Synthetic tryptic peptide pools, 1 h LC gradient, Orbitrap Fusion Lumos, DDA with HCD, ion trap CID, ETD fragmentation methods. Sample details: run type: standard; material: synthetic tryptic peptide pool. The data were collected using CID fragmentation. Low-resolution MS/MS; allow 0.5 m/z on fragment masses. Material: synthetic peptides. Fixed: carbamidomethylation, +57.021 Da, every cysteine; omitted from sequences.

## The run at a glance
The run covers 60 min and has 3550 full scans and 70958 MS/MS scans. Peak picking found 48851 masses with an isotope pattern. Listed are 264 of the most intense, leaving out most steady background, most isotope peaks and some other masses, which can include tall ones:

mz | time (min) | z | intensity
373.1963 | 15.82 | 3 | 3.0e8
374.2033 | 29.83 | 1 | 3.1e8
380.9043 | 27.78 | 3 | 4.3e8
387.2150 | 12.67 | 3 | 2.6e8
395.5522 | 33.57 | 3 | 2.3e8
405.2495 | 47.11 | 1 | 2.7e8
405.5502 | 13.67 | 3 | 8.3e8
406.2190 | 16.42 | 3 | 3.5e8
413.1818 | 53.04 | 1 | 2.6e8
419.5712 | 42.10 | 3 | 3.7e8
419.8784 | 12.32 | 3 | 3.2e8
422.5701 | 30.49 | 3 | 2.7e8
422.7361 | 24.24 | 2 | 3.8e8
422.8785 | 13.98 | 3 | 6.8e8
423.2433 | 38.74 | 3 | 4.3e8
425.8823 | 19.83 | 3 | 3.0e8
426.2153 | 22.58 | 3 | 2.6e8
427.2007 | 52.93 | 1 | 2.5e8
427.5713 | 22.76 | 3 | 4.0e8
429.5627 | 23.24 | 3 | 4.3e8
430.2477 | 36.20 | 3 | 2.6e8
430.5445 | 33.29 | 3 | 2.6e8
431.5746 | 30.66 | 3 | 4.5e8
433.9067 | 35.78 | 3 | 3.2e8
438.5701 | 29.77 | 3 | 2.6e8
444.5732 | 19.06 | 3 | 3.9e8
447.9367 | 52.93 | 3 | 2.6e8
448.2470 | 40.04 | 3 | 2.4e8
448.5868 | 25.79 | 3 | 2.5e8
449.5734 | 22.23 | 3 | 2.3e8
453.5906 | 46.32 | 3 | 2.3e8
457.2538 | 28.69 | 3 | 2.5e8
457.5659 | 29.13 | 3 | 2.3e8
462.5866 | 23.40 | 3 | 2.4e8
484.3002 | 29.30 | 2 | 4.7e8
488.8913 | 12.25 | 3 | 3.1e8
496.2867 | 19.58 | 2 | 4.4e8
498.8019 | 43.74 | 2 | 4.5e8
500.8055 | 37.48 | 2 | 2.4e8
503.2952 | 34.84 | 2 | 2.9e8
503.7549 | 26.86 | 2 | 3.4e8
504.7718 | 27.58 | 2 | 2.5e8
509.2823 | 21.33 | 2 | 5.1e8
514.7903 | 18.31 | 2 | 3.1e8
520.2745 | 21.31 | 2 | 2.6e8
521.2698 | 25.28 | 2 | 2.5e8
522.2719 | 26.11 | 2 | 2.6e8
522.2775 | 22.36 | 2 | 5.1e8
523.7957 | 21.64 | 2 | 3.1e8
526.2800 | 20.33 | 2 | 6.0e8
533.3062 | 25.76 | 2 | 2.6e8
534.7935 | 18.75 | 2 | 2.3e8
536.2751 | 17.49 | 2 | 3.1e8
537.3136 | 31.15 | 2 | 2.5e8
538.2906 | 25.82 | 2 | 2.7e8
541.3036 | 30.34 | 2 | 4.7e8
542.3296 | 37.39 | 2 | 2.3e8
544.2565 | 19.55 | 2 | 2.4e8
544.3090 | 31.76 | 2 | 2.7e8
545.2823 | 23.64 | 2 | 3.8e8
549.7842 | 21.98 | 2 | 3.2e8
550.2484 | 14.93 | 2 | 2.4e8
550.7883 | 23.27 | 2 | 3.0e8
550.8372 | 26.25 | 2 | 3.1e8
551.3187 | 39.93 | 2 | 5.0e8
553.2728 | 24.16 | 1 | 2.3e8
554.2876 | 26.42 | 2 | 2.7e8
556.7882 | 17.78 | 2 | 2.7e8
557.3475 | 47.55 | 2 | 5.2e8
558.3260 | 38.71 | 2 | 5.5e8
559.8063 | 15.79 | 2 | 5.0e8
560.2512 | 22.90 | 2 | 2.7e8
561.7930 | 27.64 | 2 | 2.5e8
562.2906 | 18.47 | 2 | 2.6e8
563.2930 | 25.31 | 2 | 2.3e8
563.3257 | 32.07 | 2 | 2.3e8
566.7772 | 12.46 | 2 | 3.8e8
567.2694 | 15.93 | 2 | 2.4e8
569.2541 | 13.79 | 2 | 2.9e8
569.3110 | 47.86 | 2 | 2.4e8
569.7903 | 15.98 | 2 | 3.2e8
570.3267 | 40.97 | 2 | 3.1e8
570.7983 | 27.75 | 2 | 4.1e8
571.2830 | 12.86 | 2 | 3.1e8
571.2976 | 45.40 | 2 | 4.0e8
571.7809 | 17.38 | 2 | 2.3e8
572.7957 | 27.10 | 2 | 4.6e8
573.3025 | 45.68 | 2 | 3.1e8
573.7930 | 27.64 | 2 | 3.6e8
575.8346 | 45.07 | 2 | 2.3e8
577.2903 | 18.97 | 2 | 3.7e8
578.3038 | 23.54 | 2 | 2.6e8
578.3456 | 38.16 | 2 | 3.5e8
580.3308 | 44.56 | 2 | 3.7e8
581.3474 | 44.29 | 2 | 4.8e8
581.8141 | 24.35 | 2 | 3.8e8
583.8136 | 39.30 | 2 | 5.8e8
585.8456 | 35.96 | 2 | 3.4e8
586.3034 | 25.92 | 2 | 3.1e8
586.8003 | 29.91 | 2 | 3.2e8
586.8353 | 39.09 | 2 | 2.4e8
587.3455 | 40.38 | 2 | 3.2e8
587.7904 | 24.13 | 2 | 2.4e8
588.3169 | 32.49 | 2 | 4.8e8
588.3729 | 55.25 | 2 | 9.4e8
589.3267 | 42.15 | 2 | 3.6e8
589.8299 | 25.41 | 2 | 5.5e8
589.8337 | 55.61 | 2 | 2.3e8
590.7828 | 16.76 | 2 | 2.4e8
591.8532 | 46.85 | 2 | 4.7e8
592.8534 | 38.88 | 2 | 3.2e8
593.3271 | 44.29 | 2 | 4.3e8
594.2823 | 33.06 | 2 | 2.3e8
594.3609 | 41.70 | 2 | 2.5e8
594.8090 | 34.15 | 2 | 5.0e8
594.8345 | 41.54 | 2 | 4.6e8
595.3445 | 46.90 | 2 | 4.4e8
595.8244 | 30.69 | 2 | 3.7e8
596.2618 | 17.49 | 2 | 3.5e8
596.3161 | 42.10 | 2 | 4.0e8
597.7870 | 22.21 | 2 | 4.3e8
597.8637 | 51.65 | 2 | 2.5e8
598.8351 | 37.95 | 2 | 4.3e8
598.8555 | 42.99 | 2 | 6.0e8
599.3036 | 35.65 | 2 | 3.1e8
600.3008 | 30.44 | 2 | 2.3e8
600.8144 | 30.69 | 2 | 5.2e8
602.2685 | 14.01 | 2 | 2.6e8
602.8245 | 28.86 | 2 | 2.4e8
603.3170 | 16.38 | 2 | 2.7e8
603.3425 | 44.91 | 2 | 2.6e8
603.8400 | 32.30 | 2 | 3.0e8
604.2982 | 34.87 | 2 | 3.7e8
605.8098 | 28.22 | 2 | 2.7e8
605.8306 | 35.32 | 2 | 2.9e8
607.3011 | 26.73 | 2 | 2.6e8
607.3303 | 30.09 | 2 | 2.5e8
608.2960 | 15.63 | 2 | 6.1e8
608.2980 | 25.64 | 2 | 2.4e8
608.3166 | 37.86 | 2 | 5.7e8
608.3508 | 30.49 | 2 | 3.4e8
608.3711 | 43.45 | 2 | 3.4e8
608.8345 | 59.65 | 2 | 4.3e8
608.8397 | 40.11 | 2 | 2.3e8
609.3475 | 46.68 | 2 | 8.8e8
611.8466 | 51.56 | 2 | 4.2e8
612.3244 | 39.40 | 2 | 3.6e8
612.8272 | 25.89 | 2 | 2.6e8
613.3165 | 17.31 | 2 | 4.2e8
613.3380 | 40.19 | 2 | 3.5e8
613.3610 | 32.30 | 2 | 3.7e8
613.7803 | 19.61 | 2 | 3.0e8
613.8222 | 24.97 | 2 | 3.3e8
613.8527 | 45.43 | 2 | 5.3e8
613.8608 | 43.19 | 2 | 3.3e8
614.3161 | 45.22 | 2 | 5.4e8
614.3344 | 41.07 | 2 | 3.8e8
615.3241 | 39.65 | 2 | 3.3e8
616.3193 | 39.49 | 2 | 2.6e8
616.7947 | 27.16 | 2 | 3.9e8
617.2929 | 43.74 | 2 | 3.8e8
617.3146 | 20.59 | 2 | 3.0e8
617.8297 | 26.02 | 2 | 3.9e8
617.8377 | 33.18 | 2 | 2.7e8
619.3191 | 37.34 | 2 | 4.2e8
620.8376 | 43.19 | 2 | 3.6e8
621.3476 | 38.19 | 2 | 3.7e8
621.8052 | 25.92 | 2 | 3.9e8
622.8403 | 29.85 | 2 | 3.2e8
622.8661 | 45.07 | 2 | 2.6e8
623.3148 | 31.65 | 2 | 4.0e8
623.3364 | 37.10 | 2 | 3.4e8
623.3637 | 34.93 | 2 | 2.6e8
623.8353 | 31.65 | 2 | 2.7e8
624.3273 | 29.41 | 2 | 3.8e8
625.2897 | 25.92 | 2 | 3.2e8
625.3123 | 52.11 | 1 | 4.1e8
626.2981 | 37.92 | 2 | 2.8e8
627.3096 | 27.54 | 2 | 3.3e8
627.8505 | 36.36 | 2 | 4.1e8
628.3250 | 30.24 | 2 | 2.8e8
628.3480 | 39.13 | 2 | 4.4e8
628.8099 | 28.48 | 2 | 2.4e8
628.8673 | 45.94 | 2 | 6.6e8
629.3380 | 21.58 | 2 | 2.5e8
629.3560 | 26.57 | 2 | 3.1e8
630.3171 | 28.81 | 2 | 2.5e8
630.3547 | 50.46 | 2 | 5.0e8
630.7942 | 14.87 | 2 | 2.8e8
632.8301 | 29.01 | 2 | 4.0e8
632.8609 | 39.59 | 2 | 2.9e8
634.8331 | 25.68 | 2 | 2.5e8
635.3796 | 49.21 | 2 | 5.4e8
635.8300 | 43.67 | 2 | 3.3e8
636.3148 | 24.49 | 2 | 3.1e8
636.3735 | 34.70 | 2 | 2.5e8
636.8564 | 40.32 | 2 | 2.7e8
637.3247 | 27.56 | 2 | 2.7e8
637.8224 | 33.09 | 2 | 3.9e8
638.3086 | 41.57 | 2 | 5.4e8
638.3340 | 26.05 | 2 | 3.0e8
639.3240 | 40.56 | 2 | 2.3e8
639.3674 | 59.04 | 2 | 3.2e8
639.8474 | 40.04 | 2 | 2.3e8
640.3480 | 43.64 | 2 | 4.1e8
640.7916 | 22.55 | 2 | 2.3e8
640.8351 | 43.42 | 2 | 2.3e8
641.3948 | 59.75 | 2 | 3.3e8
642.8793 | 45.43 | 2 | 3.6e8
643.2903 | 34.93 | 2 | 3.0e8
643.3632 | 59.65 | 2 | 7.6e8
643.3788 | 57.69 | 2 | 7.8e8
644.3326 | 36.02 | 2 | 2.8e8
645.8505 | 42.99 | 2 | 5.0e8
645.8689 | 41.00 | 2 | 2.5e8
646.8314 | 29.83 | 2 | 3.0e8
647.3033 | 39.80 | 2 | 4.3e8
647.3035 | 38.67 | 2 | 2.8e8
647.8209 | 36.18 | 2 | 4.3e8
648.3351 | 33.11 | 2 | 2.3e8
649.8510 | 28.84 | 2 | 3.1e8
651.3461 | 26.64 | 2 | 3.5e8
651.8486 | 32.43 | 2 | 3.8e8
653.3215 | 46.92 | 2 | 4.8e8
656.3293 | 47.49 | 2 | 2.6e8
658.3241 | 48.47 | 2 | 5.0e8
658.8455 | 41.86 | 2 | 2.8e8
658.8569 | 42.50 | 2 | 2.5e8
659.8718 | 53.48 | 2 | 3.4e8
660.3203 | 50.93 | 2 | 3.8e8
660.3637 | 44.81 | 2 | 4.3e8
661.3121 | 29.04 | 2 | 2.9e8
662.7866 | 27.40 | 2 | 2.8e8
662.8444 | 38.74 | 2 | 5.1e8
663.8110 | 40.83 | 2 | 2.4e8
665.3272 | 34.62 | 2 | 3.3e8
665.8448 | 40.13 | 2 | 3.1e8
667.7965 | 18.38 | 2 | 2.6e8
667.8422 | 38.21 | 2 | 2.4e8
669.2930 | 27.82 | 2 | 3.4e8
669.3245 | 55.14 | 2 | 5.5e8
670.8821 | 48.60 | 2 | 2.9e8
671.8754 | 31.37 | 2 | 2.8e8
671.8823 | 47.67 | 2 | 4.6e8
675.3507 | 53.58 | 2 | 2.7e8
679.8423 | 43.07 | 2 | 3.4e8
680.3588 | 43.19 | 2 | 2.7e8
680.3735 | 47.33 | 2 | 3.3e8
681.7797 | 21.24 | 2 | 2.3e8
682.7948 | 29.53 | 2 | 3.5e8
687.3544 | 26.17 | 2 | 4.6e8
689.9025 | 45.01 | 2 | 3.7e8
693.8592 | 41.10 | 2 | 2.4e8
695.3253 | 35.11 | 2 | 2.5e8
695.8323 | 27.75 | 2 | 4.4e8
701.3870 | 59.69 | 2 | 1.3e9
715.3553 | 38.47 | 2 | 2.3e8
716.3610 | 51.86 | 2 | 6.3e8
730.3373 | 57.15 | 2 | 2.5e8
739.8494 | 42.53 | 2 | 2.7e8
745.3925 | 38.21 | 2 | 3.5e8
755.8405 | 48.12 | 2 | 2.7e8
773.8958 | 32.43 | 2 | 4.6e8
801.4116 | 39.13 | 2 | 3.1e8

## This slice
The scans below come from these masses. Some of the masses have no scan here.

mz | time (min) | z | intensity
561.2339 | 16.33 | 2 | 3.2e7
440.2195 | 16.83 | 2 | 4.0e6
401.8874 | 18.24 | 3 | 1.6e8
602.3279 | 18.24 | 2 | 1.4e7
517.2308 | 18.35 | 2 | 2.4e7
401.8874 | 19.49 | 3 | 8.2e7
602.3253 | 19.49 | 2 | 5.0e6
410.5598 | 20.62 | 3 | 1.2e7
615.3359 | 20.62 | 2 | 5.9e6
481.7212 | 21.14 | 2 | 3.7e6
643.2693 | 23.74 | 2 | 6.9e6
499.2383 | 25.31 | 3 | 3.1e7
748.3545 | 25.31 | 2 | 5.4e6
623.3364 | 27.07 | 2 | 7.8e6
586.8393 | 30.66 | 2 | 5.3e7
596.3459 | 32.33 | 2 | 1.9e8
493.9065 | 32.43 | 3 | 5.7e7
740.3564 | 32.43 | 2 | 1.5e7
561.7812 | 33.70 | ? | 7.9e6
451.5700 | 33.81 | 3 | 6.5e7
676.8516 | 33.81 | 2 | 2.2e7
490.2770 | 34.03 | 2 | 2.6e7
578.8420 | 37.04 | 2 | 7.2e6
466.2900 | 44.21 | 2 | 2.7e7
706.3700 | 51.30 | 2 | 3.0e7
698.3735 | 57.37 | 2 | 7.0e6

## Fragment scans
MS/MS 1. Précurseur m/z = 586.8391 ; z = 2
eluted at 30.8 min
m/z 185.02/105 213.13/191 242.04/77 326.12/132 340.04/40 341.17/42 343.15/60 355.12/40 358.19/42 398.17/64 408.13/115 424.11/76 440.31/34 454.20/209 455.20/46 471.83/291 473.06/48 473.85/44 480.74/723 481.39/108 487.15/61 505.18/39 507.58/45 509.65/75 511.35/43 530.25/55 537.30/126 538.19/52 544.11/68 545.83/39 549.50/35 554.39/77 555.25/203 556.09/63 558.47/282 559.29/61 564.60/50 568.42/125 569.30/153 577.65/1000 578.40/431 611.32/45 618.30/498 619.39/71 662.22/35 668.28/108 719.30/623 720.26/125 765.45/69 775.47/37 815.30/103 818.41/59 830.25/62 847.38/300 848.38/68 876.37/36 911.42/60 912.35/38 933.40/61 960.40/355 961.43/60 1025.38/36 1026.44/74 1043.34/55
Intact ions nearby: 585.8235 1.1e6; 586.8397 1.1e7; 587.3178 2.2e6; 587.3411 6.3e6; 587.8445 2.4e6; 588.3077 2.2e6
Labelled peaks: 185.02 a2, 213.13 b2, 326.12 b3, 408.13 y3, 424.11 y7++, 454.20 b4, 455.20 b4 isotope, 471.83 y8-H2O++, 480.74 y8++, 537.30 b5-H2O or y9++, 555.25 b5, 556.09 b5 isotope, 577.65 precursor-H2O++, 618.30 y5, 619.39 y5 isotope, 719.30 y6, 720.26 y6 isotope, 765.45 b7, 830.25 y7-NH3, 847.38 y7, 848.38 y7 isotope, 960.40 y8, 961.43 y8 isotope, 1026.44 b9
Best candidate: VIIQTPINM[Oxidation]K - 99%

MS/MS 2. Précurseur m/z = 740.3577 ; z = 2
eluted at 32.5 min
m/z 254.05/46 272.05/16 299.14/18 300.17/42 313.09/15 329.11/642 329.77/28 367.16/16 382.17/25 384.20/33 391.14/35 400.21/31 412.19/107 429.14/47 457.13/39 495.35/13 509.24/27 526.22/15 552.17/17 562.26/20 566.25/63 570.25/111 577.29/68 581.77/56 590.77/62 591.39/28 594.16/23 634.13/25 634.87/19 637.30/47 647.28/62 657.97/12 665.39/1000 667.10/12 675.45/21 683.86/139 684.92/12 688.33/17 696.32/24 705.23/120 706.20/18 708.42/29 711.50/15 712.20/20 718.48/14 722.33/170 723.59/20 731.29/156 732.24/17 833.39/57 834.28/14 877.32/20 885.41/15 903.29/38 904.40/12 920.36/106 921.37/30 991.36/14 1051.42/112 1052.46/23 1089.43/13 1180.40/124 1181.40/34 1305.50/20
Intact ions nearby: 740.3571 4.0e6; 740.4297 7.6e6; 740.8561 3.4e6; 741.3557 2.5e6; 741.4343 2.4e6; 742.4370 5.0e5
Labelled peaks: 300.17 b2, 391.14 y3, 412.19 b3-NH3, 429.14 b3, 577.29 y4, 581.77 y9-H2O++, 590.77 y9++, 647.28 b5, 683.86 y10++, 705.23 y5, 706.20 y5 isotope, 731.29 precursor-H2O++, 833.39 y6, 834.28 y6 isotope, 920.36 y7, 921.37 y7 isotope, 1051.42 y8, 1052.46 y8 isotope, 1089.43 b8, 1180.40 y9, 1181.40 y9 isotope, 1305.50 b10
Best candidate: IWEMSKQWSER - 99%

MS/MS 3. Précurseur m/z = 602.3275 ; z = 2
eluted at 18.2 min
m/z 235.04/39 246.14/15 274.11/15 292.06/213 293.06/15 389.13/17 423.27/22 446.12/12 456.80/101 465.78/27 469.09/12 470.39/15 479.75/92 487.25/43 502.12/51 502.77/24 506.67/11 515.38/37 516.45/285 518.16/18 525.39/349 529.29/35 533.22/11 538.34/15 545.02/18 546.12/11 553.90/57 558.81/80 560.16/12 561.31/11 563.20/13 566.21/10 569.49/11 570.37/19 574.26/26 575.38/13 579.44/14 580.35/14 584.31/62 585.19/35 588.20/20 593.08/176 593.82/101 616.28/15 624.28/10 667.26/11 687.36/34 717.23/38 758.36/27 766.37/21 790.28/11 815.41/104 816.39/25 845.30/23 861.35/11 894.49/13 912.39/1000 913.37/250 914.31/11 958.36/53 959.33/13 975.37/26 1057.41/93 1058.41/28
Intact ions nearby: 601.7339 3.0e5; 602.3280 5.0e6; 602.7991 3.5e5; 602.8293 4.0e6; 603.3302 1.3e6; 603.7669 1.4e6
Labelled peaks: 292.06 b3, 456.80 y9++, 479.75 b10++, 487.25 y4, 516.45 y10-H2O++, 525.39 y10++, 529.29 b11++, 553.90 y11++, 588.20 b7, 593.08 precursor-H2O++, 687.36 y6, 717.23 b8, 758.36 y7, 815.41 y8, 816.39 y8 isotope, 845.30 b9, 912.39 y9, 913.37 y9 isotope, 958.36 b10, 959.33 b10 isotope, 1057.41 b11, 1058.41 b11 isotope
Best candidate: PGHPGAAEQLVK - 99%

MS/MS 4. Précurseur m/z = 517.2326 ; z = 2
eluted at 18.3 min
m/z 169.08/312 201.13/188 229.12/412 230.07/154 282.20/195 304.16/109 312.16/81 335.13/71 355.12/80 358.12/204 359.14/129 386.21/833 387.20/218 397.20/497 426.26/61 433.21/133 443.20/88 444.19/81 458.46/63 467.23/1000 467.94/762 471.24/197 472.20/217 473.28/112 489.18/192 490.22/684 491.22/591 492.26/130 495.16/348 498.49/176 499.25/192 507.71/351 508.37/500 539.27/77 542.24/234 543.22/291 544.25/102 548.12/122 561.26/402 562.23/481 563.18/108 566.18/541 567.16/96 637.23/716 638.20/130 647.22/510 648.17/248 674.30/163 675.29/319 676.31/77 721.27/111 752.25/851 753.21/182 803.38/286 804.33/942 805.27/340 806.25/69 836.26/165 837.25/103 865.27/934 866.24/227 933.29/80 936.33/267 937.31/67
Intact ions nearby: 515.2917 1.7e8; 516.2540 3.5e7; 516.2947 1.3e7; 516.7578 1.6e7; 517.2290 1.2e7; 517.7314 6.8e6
Labelled peaks: 169.08 b2, 282.20 b3, 335.13 y2, 397.20 b4, 433.21 y7++, 495.16 y3, 508.37 precursor-H2O++, 539.27 b6, 566.18 y4, 567.16 y4 isotope, 637.23 y5, 638.20 y5 isotope, 752.25 y6, 753.21 y6 isotope, 865.27 y7, 866.24 y7 isotope, 936.33 y8, 937.31 y8 isotope
Best candidate: PALDAACCR - 99%

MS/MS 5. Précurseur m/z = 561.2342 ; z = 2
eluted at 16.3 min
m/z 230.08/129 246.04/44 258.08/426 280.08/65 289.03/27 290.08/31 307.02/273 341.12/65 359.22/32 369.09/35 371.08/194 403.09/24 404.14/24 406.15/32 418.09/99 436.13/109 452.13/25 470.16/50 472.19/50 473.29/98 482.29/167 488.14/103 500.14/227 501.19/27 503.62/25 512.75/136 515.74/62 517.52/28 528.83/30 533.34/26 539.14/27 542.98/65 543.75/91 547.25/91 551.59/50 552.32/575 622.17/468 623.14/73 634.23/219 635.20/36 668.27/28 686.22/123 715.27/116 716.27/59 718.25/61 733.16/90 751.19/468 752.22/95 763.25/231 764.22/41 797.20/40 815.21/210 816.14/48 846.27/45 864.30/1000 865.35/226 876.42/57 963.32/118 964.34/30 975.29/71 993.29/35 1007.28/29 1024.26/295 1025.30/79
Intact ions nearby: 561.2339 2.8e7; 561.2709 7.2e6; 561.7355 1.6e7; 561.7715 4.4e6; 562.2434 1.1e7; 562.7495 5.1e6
Labelled peaks: 230.08 a2, 258.08 b2, 289.03 y2-H2O, 290.08 y2-NH3, 307.02 y2, 371.08 b3, 418.09 y3-H2O, 436.13 y3, 472.19 a4, 500.14 b4, 501.19 b4 isotope, 512.75 y8++, 539.14 b5-H2O, 552.32 precursor-H2O++, 622.17 y5, 623.14 y5 isotope, 668.27 b6-H2O, 686.22 b6, 733.16 y6-H2O, 751.19 y6, 752.22 y6 isotope, 797.20 b7-H2O, 815.21 b7, 816.14 b7 isotope, 846.27 y7-H2O, 864.30 y7, 865.35 y7 isotope, 975.29 b8, 1007.28 y8-NH3, 1024.26 y8, 1025.30 y8 isotope
Best candidate: PCLEGEECK - 99%

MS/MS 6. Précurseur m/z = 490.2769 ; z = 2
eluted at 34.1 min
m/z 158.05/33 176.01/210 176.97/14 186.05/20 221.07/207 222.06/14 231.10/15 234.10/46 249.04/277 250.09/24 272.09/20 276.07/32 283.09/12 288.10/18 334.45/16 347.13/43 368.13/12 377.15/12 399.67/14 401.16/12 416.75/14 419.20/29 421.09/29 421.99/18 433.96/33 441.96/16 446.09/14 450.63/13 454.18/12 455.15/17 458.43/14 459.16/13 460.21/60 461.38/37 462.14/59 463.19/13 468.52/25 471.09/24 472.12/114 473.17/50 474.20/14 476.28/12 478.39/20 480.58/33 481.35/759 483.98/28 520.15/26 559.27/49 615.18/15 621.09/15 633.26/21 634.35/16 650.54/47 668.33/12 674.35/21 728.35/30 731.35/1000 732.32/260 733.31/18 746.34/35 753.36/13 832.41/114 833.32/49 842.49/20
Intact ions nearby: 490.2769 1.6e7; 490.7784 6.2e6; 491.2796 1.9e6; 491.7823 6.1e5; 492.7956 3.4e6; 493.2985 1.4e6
Labelled peaks: 221.07 a2, 234.10 y2, 249.04 b2, 347.13 y3, 421.09 b4, 460.21 y4, 481.35 precursor-H2O++, 520.15 b5, 559.27 y5, 633.26 b6, 674.35 y6, 728.35 b7-H2O, 731.35 y7, 732.32 y7 isotope, 746.34 b7, 832.41 y8, 833.32 b8
Best candidate: FTGDVLLSK - 99%

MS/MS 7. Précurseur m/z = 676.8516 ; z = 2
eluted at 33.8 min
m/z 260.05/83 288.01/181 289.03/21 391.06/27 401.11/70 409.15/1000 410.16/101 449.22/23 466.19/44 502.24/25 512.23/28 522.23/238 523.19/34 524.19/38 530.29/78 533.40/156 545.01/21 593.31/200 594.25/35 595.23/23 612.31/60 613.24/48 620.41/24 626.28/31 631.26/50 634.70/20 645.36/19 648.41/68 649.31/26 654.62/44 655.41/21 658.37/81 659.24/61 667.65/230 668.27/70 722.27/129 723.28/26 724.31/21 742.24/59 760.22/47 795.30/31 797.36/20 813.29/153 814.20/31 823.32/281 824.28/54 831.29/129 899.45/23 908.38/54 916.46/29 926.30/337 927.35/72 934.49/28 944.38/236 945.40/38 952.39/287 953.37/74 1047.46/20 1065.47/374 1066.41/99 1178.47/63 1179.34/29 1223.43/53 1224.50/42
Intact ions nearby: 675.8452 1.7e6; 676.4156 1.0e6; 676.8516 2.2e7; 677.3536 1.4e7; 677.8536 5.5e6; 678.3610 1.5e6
Labelled peaks: 260.05 a2, 288.01 b2, 391.06 y3-H2O, 401.11 b3, 409.15 y3, 410.16 y3 isotope, 502.24 a4, 512.23 b4-H2O, 522.23 y4, 523.19 y4 isotope, 530.29 b4, 533.40 y9++, 593.31 y5, 594.25 y5 isotope, 626.28 y10++, 631.26 b5, 667.65 precursor-H2O++, 722.27 y6, 723.28 y6 isotope, 742.24 b6-H2O, 760.22 b6, 813.29 b7-H2O, 814.20 b7-H2O isotope, 823.32 y7, 824.28 y7 isotope, 831.29 b7, 926.30 b8-H2O, 927.35 b8-H2O isotope, 944.38 b8, 945.40 b8 isotope, 952.39 y8, 953.37 y8 isotope, 1047.46 y9-H2O, 1065.47 y9, 1066.41 y9 isotope, 1178.47 b10, 1179.34 b10 isotope
Best candidate: TWLETEALPHR - 99%

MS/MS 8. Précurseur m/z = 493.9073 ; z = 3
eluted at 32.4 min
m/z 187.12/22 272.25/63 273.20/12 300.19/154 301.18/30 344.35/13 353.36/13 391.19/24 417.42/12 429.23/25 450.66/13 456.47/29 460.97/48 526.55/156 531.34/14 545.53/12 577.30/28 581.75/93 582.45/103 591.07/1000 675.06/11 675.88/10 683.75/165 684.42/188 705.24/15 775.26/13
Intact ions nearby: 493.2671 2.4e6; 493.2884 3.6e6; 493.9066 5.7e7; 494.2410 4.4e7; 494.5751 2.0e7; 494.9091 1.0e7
The same neutral mass as scan 2, in a different charge state and at about the same time. Shared peaks include scan 2's b2, b3, y3, y4, y9++ and y10++.
Labelled peaks: 272.25 a2, 300.19 b2, 391.19 y3, 429.23 b3, 456.47 y10+++, 460.97 y7++, 526.55 y8++, 577.30 y4, 581.75 y9-H2O++, 591.07 y9++, 683.75 y10++
Best candidate: IWEMSKQWSER - 99%

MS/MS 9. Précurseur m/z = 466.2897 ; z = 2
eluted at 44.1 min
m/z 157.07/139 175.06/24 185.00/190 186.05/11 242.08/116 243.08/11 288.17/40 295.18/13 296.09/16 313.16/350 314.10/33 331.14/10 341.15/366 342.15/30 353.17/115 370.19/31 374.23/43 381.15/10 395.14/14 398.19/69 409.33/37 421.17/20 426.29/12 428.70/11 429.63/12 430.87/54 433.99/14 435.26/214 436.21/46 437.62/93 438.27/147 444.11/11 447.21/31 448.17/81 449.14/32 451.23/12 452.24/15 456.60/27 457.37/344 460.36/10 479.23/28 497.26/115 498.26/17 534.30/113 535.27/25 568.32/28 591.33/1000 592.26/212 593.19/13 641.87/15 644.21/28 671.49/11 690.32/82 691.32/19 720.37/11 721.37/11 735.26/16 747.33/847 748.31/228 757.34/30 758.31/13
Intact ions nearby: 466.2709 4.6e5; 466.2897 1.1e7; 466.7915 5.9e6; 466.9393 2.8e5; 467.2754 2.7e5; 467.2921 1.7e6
Labelled peaks: 157.07 a2 or y1-H2O, 175.06 y1, 185.00 b2, 242.08 b3, 288.17 y2, 313.16 a4, 341.15 b4, 370.19 a5, 374.23 y7++, 398.19 b5, 430.87 y8++, 435.26 y3, 436.21 y3 isotope, 457.37 precursor-H2O++, 479.23 b6-H2O, 497.26 b6, 498.26 b6 isotope, 534.30 y4, 535.27 y4 isotope, 591.33 y5, 592.26 y5 isotope, 644.21 b7, 690.32 y6, 691.32 y6 isotope, 747.33 y7, 748.31 y7 isotope, 757.34 b8, 758.31 b8 isotope
Best candidate: ALGVGVFLR - 99%

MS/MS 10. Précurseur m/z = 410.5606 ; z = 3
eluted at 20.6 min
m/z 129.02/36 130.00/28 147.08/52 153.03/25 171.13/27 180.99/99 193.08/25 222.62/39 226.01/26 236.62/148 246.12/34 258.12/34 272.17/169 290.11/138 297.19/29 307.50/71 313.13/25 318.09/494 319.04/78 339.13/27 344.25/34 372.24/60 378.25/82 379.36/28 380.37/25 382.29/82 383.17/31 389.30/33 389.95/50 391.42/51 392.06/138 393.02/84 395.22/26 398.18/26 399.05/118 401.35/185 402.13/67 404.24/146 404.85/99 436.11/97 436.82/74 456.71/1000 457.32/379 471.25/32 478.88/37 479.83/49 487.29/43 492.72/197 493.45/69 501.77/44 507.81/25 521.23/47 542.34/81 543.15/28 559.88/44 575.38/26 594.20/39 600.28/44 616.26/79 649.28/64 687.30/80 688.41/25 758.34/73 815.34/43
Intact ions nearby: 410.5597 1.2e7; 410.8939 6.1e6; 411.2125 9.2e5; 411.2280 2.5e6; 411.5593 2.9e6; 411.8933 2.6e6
Against scan 3, this peptide measures about 26.02 Da heavier. Shared peaks include that scan's y4, y6, y7, y8 and y9++. Shifted by that mass, divided by the ion's charge: scan 3's b3 to 318.09, b10++ to 492.72, b11++ to 542.34.
Labelled peaks: 129.02 y1-H2O, 147.08 y1, 153.03 a2, 180.99 b2, 236.62 b5++, 246.12 y2, 272.17 b6++, 290.11 a3, 318.09 b3, 344.25 y6++, 372.24 b8++, 404.85 precursor-H2O+++, 436.11 b9++, 456.71 y9++, 487.29 y4, 492.72 b10++, 542.34 b11++, 616.26 y5, 687.30 y6, 688.41 y6 isotope, 758.34 y7, 815.34 y8
Best candidate: [Delta:H(2)C(2)]-PGHPGAAEQLVK - 90%

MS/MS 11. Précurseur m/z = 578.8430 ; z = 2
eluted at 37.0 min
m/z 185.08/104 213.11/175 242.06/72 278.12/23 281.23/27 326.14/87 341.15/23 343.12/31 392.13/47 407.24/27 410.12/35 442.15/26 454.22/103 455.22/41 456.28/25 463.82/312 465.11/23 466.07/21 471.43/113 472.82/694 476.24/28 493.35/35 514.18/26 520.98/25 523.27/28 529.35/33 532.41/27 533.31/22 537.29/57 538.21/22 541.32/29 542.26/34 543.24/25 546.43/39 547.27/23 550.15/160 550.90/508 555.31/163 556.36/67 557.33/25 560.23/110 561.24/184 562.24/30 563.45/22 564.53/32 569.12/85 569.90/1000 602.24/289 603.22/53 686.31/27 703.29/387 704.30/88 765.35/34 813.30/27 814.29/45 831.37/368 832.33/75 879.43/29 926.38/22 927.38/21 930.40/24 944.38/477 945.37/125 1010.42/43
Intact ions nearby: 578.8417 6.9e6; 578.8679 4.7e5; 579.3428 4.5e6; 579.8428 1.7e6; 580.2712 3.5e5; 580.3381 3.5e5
Against scan 1, this peptide measures about 15.99 Da lighter. Shared peaks include scan 1's b2, b3, b4, b5 and b7. Moved by the same mass: scan 1's b9 to 1010.42, y3 to 392.13, y5 to 602.24, y6 to 703.29, y7 to 831.37.
Labelled peaks: 185.08 a2, 213.11 b2, 278.12 y2, 326.14 b3, 392.13 y3, 454.22 b4, 455.22 b4 isotope, 463.82 y8-H2O++, 472.82 y8++, 537.29 b5-H2O, 555.31 b5, 556.36 b5 isotope, 569.90 precursor-H2O++, 602.24 y5, 603.22 y5 isotope, 686.31 y6-NH3, 703.29 y6, 704.30 y6 isotope, 765.35 b7, 813.30 y7-H2O, 814.29 y7-NH3, 831.37 y7, 832.33 y7 isotope, 879.43 b8, 926.38 y8-H2O, 944.38 y8, 945.37 y8 isotope, 1010.42 b9
Best candidate: VIIQTPINMK - 99%

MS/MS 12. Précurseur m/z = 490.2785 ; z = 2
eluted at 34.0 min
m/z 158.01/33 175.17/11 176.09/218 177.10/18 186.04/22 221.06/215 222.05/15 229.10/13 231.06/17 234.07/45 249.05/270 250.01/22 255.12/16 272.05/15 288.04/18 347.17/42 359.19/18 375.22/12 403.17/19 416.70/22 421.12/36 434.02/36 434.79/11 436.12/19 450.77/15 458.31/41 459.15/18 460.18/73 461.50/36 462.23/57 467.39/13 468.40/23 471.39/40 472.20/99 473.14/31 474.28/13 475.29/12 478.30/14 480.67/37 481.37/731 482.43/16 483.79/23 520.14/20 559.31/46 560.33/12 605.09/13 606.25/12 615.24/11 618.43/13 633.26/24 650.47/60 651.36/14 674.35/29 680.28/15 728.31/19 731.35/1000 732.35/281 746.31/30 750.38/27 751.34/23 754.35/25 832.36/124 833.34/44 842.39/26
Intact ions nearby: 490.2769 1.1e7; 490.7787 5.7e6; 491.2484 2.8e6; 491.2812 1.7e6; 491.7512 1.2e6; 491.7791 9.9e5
Same precursor as scan 6 and at about the same time. The peaks in common include scan 6's b8, y2, y3, y4, y5, y6, y7 and y8.
Labelled peaks: 221.06 a2, 234.07 y2, 249.05 b2, 347.17 y3, 416.70 y8++, 421.12 b4, 460.18 y4, 481.37 precursor-H2O++, 559.31 y5, 560.33 y5 isotope, 633.26 b6, 674.35 y6, 731.35 y7, 732.35 y7 isotope, 746.31 b7, 832.36 y8, 833.34 b8
Best candidate: FTGDVLLSK - 99%

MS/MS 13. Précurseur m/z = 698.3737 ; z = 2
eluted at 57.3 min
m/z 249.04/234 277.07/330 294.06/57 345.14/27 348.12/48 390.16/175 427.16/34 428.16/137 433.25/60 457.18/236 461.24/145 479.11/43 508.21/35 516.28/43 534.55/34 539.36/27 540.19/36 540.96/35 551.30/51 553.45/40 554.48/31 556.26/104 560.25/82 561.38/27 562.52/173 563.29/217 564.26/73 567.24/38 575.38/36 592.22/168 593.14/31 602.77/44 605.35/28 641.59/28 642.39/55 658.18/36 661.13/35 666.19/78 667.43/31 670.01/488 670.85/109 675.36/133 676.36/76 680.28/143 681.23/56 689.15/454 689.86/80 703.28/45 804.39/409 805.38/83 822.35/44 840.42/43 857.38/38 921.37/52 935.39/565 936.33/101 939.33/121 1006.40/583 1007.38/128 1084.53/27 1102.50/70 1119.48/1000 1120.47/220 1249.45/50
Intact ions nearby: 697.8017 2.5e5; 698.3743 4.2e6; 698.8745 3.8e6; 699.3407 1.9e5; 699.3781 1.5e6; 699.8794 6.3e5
Labelled peaks: 249.04 a2, 277.07 b2, 294.06 y2, 390.16 b3, 433.25 a4, 457.18 y3, 461.24 b4, 556.26 y4, 560.25 y9++, 592.22 b5, 593.14 b5 isotope, 675.36 b6-H2O, 676.36 b6-H2O isotope, 689.15 precursor-H2O++, 703.28 y5, 804.39 y6, 805.38 y6 isotope, 822.35 b7-H2O, 840.42 b7, 921.37 b8-H2O, 935.39 y7, 936.33 y7 isotope, 939.33 b8, 1006.40 y8, 1007.38 y8 isotope, 1084.53 b9-H2O, 1119.48 y9, 1120.47 y9 isotope, 1249.45 b10
Best candidate: YLLAMTFVYFK - 99%

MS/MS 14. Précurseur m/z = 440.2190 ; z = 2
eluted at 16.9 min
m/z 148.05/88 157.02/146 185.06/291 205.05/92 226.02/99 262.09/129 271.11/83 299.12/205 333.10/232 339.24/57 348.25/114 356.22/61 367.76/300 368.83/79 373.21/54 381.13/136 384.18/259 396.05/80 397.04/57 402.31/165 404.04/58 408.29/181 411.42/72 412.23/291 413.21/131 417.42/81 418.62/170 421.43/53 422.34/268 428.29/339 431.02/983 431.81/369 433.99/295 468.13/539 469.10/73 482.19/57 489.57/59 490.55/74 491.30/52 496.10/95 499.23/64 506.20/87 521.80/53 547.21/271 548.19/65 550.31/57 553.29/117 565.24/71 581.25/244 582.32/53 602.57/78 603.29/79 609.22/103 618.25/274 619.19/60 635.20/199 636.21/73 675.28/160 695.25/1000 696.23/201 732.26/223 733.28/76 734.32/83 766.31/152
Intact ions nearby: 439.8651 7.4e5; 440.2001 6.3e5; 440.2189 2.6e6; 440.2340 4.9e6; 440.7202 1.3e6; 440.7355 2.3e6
Labelled peaks: 148.05 y1, 205.05 y2, 262.09 y3, 271.11 b2, 333.10 y4, 356.22 a3, 384.18 b3, 431.02 precursor-H2O++, 496.10 y5, 547.21 b4, 548.19 b4 isotope, 609.22 y6, 618.25 b5, 619.19 b5 isotope, 675.28 b6, 732.26 b7, 733.28 b7 isotope
Best candidate: NRIYAGGE - 99%

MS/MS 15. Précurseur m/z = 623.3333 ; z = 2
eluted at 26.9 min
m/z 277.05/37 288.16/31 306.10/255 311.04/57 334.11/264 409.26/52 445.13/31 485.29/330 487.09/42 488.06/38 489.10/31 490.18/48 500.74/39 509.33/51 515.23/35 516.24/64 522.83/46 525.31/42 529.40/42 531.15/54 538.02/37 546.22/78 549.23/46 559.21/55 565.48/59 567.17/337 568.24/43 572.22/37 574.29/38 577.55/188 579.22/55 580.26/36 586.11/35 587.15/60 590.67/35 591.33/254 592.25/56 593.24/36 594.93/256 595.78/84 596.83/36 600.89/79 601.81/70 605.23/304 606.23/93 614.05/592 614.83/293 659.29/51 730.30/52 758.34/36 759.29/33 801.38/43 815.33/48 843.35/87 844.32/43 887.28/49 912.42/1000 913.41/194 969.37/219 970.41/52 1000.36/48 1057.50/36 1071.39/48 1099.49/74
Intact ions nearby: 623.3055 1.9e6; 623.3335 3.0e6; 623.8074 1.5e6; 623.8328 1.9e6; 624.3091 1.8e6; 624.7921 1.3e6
Compared with scan 3, the neutral mass is about 42.01 Da heavier. The peaks in common include that scan's y7, y8 and y9. Shifted by that mass: scan 3's b3 to 334.11, b9 to 887.28, b10 to 1000.36, b11 to 1099.49.
Labelled peaks: 306.10 a3, 334.11 b3, 559.21 b6, 614.05 precursor-H2O++, 758.34 y7, 815.33 y8, 887.28 b9, 912.42 y9, 913.41 y9 isotope, 1000.36 b10, 1099.49 b11
Best candidate: [Acetyl]-PGHPGAAEQLVK - 99%

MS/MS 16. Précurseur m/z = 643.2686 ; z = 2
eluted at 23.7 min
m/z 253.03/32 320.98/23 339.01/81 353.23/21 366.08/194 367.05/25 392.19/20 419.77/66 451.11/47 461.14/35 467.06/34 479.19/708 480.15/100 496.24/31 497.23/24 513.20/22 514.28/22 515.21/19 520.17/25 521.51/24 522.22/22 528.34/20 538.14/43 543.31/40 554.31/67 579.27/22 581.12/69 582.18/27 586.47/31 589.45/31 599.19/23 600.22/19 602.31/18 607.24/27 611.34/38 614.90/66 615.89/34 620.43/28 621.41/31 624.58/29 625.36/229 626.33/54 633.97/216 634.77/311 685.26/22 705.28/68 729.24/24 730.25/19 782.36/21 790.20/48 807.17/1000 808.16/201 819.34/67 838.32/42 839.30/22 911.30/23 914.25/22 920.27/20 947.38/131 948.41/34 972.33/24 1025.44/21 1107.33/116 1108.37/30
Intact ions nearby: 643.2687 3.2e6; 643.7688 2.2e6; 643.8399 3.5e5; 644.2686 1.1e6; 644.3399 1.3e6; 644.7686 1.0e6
Labelled peaks: 253.03 b2, 320.98 y2-H2O, 339.01 y2, 366.08 b3, 367.05 b3 isotope, 451.11 a4, 461.14 b4-H2O, 467.06 y3, 479.19 b4, 480.15 b4 isotope, 581.12 y4, 582.18 y4 isotope, 633.97 precursor-H2O++, 705.28 b6, 790.20 y6-NH3, 807.17 y6, 808.16 y6 isotope, 819.34 b7, 920.27 y7, 947.38 b8, 948.41 b8 isotope, 1107.33 b9, 1108.37 b9 isotope
Best candidate: DHILPENQCC - 99%

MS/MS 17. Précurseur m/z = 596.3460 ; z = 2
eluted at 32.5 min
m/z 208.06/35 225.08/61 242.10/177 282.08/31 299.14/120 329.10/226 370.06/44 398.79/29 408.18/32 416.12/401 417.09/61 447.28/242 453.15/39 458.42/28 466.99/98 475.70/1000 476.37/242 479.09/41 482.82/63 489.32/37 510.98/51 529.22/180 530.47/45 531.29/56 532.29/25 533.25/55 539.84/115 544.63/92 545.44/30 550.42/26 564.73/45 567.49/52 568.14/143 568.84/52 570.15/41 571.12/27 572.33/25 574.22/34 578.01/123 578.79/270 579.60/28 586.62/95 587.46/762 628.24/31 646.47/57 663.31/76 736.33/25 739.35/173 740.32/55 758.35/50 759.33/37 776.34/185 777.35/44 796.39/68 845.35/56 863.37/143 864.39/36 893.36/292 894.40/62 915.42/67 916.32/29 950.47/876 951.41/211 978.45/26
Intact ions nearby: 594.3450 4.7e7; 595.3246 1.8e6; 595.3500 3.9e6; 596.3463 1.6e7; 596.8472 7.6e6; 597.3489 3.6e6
Labelled peaks: 225.08 b2-NH3, 242.10 b2, 282.08 b3-NH3, 299.14 b3, 329.10 y3, 416.12 y4, 417.09 y4 isotope, 447.28 y9++, 453.15 b5, 475.70 y10++, 529.22 y5, 533.25 b6-NH3, 539.84 y11++, 587.46 precursor-H2O++, 663.31 b7, 739.35 y7, 740.32 y7 isotope, 758.35 b8-H2O, 776.34 b8, 777.35 b8 isotope, 796.39 y8, 845.35 b9-H2O, 863.37 b9, 864.39 b9 isotope, 893.36 y9, 894.40 y9 isotope, 950.47 y10, 951.41 y10 isotope
Best candidate: LQGPGPILSPGR - 99%

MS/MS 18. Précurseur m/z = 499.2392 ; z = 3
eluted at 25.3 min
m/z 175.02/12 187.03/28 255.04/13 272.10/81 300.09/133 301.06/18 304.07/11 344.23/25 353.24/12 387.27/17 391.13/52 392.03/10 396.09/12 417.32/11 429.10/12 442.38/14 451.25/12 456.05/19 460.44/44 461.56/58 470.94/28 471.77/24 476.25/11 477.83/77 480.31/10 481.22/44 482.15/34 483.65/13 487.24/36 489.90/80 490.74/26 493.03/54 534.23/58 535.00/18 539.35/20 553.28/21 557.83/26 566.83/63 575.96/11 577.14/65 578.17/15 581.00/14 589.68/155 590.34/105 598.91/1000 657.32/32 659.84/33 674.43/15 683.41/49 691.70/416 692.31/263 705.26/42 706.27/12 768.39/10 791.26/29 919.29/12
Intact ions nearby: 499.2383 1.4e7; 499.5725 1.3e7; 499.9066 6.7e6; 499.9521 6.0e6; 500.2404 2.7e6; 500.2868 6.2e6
Against scan 2, the neutral mass is about 15.99 Da heavier. The peaks in common include that scan's b2, y3, y4 and y5. Moved by the same mass, divided by the ion's charge: that scan's y9++ to 598.91, y10++ to 691.70.
Labelled peaks: 272.10 a2, 300.09 b2, 344.23 y5-H2O++, 391.13 y3, 392.03 y3 isotope, 534.23 y8++, 553.28 b8++, 577.14 y4, 578.17 y4 isotope, 589.68 y9-H2O++, 598.91 y9++, 691.70 y10++, 705.26 y5, 706.27 y5 isotope, 791.26 b6
Best candidate: IWEM[Oxidation]SKQWSER - 99%

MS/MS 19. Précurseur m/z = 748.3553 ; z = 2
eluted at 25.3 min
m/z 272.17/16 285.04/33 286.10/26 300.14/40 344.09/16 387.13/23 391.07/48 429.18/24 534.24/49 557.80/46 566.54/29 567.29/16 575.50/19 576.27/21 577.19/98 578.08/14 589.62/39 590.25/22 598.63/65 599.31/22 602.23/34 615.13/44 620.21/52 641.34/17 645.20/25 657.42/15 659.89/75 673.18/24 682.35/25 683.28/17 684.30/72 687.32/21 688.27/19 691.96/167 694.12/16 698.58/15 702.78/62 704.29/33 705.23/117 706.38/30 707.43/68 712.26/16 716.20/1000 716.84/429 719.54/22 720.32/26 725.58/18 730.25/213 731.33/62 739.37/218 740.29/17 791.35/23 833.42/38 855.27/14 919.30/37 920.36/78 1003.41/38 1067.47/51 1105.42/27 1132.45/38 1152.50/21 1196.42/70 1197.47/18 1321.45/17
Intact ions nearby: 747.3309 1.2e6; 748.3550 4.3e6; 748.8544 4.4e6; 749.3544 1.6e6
The same neutral mass as scan 18, at another charge and at about the same time. The peaks in common include scan 18's b2, b6, y3, y4, y5, y8++ and y10++.
Labelled peaks: 300.14 b2, 391.07 y3, 429.18 b3, 534.24 y8++, 576.27 b4, 577.19 y4, 578.08 y4 isotope, 645.20 b5-H2O, 687.32 y5-H2O, 691.96 y10++, 705.23 y5, 706.38 y5 isotope, 739.37 precursor-H2O++, 791.35 b6, 833.42 y6, 919.30 b7, 920.36 y7, 1067.47 y8, 1105.42 b8, 1196.42 y9, 1197.47 y9 isotope
Best candidate: IWEM[Oxidation]SKQWSER - 99%

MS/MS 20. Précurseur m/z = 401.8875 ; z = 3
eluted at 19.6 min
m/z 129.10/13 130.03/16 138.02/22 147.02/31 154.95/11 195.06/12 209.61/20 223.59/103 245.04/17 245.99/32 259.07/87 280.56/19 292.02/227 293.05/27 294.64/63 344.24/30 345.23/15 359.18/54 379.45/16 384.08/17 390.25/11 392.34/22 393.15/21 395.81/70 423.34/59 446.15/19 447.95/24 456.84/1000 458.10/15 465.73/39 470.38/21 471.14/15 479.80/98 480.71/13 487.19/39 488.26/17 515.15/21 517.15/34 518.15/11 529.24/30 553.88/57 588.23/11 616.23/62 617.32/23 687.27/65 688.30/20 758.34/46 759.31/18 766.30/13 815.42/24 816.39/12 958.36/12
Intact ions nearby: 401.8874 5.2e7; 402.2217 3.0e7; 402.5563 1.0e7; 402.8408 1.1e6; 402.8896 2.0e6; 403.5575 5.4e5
Same neutral mass as scan 3, at another charge. Shared peaks include that scan's b10++, b11++, y4, y6, y7, y8, y9++ and y11++.
Labelled peaks: 147.02 y1, 223.59 b5++, 245.99 y2, 259.07 b6++, 292.02 b3, 294.64 b7++, 344.24 y6++, 359.18 y3, 395.81 precursor-H2O+++, 423.34 b9++, 456.84 y9++, 479.80 b10++, 487.19 y4, 488.26 y4 isotope, 517.15 b6, 518.15 b6 isotope, 529.24 b11++, 553.88 y11++, 588.23 b7, 616.23 y5, 617.32 y5 isotope, 687.27 y6, 688.30 y6 isotope, 758.34 y7, 759.31 y7 isotope, 815.42 y8, 816.39 y8 isotope, 958.36 b10
Best candidate: PGHPGAAEQLVK - 99%

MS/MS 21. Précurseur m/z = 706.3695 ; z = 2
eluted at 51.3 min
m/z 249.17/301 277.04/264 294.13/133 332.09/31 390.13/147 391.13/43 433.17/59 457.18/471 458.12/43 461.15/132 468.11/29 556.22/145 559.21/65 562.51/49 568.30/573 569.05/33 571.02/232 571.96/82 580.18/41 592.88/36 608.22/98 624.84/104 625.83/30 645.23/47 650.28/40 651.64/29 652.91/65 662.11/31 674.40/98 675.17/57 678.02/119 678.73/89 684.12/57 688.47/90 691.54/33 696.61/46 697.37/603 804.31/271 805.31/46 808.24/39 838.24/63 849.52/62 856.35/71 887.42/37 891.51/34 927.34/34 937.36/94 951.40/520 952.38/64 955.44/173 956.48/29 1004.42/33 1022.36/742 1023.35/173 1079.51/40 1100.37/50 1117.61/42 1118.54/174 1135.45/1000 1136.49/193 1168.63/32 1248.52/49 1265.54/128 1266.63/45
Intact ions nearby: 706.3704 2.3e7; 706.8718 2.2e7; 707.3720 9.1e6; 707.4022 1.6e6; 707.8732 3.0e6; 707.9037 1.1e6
Relative to scan 13, the neutral mass is about 15.99 Da heavier. Recurring here: scan 13's b2, b3, b4, y2, y3, y4 and y6. Shifted by that mass: that scan's b5 to 608.22, b7 to 856.35, b8 to 955.44, b10 to 1265.54, y7 to 951.40.
Labelled peaks: 249.17 a2, 277.04 b2, 294.13 y2, 390.13 b3, 391.13 b3 isotope, 433.17 a4, 457.18 y3, 458.12 y3 isotope, 461.15 b4, 556.22 y4, 568.30 y9++, 580.18 a5, 608.22 b5, 624.84 y10++, 697.37 precursor-H2O++, 804.31 y6, 805.31 y6 isotope, 838.24 b7-H2O, 856.35 b7, 937.36 b8-H2O, 951.40 y7, 952.38 y7 isotope, 955.44 b8, 956.48 b8 isotope, 1004.42 y8-H2O, 1022.36 y8, 1023.35 y8 isotope, 1100.37 b9-H2O, 1117.61 y9-H2O, 1118.54 b9, 1135.45 y9, 1136.49 y9 isotope, 1265.54 b10, 1266.63 b10 isotope
Best candidate: YLLAM[Oxidation]TFVYFK - 99%

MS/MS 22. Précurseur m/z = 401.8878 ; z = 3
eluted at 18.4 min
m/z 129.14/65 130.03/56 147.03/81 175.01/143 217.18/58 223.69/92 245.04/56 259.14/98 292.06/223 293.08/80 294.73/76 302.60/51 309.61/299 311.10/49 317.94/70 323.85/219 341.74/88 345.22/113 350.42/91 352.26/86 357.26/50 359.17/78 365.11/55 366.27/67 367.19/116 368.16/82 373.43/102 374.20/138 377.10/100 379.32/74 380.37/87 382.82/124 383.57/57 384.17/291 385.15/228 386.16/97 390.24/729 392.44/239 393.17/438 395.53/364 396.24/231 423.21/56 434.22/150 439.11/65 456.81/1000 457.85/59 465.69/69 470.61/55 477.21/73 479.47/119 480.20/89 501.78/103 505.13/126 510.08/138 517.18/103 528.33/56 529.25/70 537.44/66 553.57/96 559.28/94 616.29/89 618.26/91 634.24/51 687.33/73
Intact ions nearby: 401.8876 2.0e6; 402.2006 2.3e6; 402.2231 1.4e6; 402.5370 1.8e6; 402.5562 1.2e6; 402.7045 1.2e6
Same precursor as scan 20. Recurring here: that scan's b6++, b7++, b9++, b11++, y1, y5, y6 and y9++.
Labelled peaks: 129.14 y1-H2O, 147.03 y1, 223.69 b5++, 259.14 b6++, 292.06 b3, 294.73 b7++, 423.21 b9++, 456.81 y9++, 517.18 b6, 529.25 b11++, 616.29 y5, 687.33 y6
Best candidate: PGHPGAAEQLVK - 99%

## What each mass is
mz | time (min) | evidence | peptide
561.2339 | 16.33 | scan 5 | PCLEGEECK
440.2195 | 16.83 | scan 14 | NRIYAGGE
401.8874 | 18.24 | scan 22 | PGHPGAAEQLVK
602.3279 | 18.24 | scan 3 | PGHPGAAEQLVK
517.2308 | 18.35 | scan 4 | PALDAACCR
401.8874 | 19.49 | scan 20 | PGHPGAAEQLVK
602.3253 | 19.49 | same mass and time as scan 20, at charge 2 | PGHPGAAEQLVK
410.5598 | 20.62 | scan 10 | [Delta:H(2)C(2)]-PGHPGAAEQLVK
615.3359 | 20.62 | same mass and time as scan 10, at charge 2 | [Delta:H(2)C(2)]-PGHPGAAEQLVK
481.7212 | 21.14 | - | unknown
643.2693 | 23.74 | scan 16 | DHILPENQCC
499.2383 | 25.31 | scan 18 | IWEM[Oxidation]SKQWSER
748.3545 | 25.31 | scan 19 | IWEM[Oxidation]SKQWSER
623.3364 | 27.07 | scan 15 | [Acetyl]-PGHPGAAEQLVK
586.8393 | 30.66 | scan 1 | VIIQTPINM[Oxidation]K
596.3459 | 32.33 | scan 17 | LQGPGPILSPGR
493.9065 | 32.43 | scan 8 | IWEMSKQWSER
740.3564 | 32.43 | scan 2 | IWEMSKQWSER
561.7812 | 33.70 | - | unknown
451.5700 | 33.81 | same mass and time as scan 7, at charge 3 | TWLETEALPHR
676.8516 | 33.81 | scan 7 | TWLETEALPHR
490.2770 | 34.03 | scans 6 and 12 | FTGDVLLSK
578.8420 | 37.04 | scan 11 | VIIQTPINMK
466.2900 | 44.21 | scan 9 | ALGVGVFLR
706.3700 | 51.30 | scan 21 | YLLAM[Oxidation]TFVYFK
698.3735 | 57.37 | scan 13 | YLLAMTFVYFK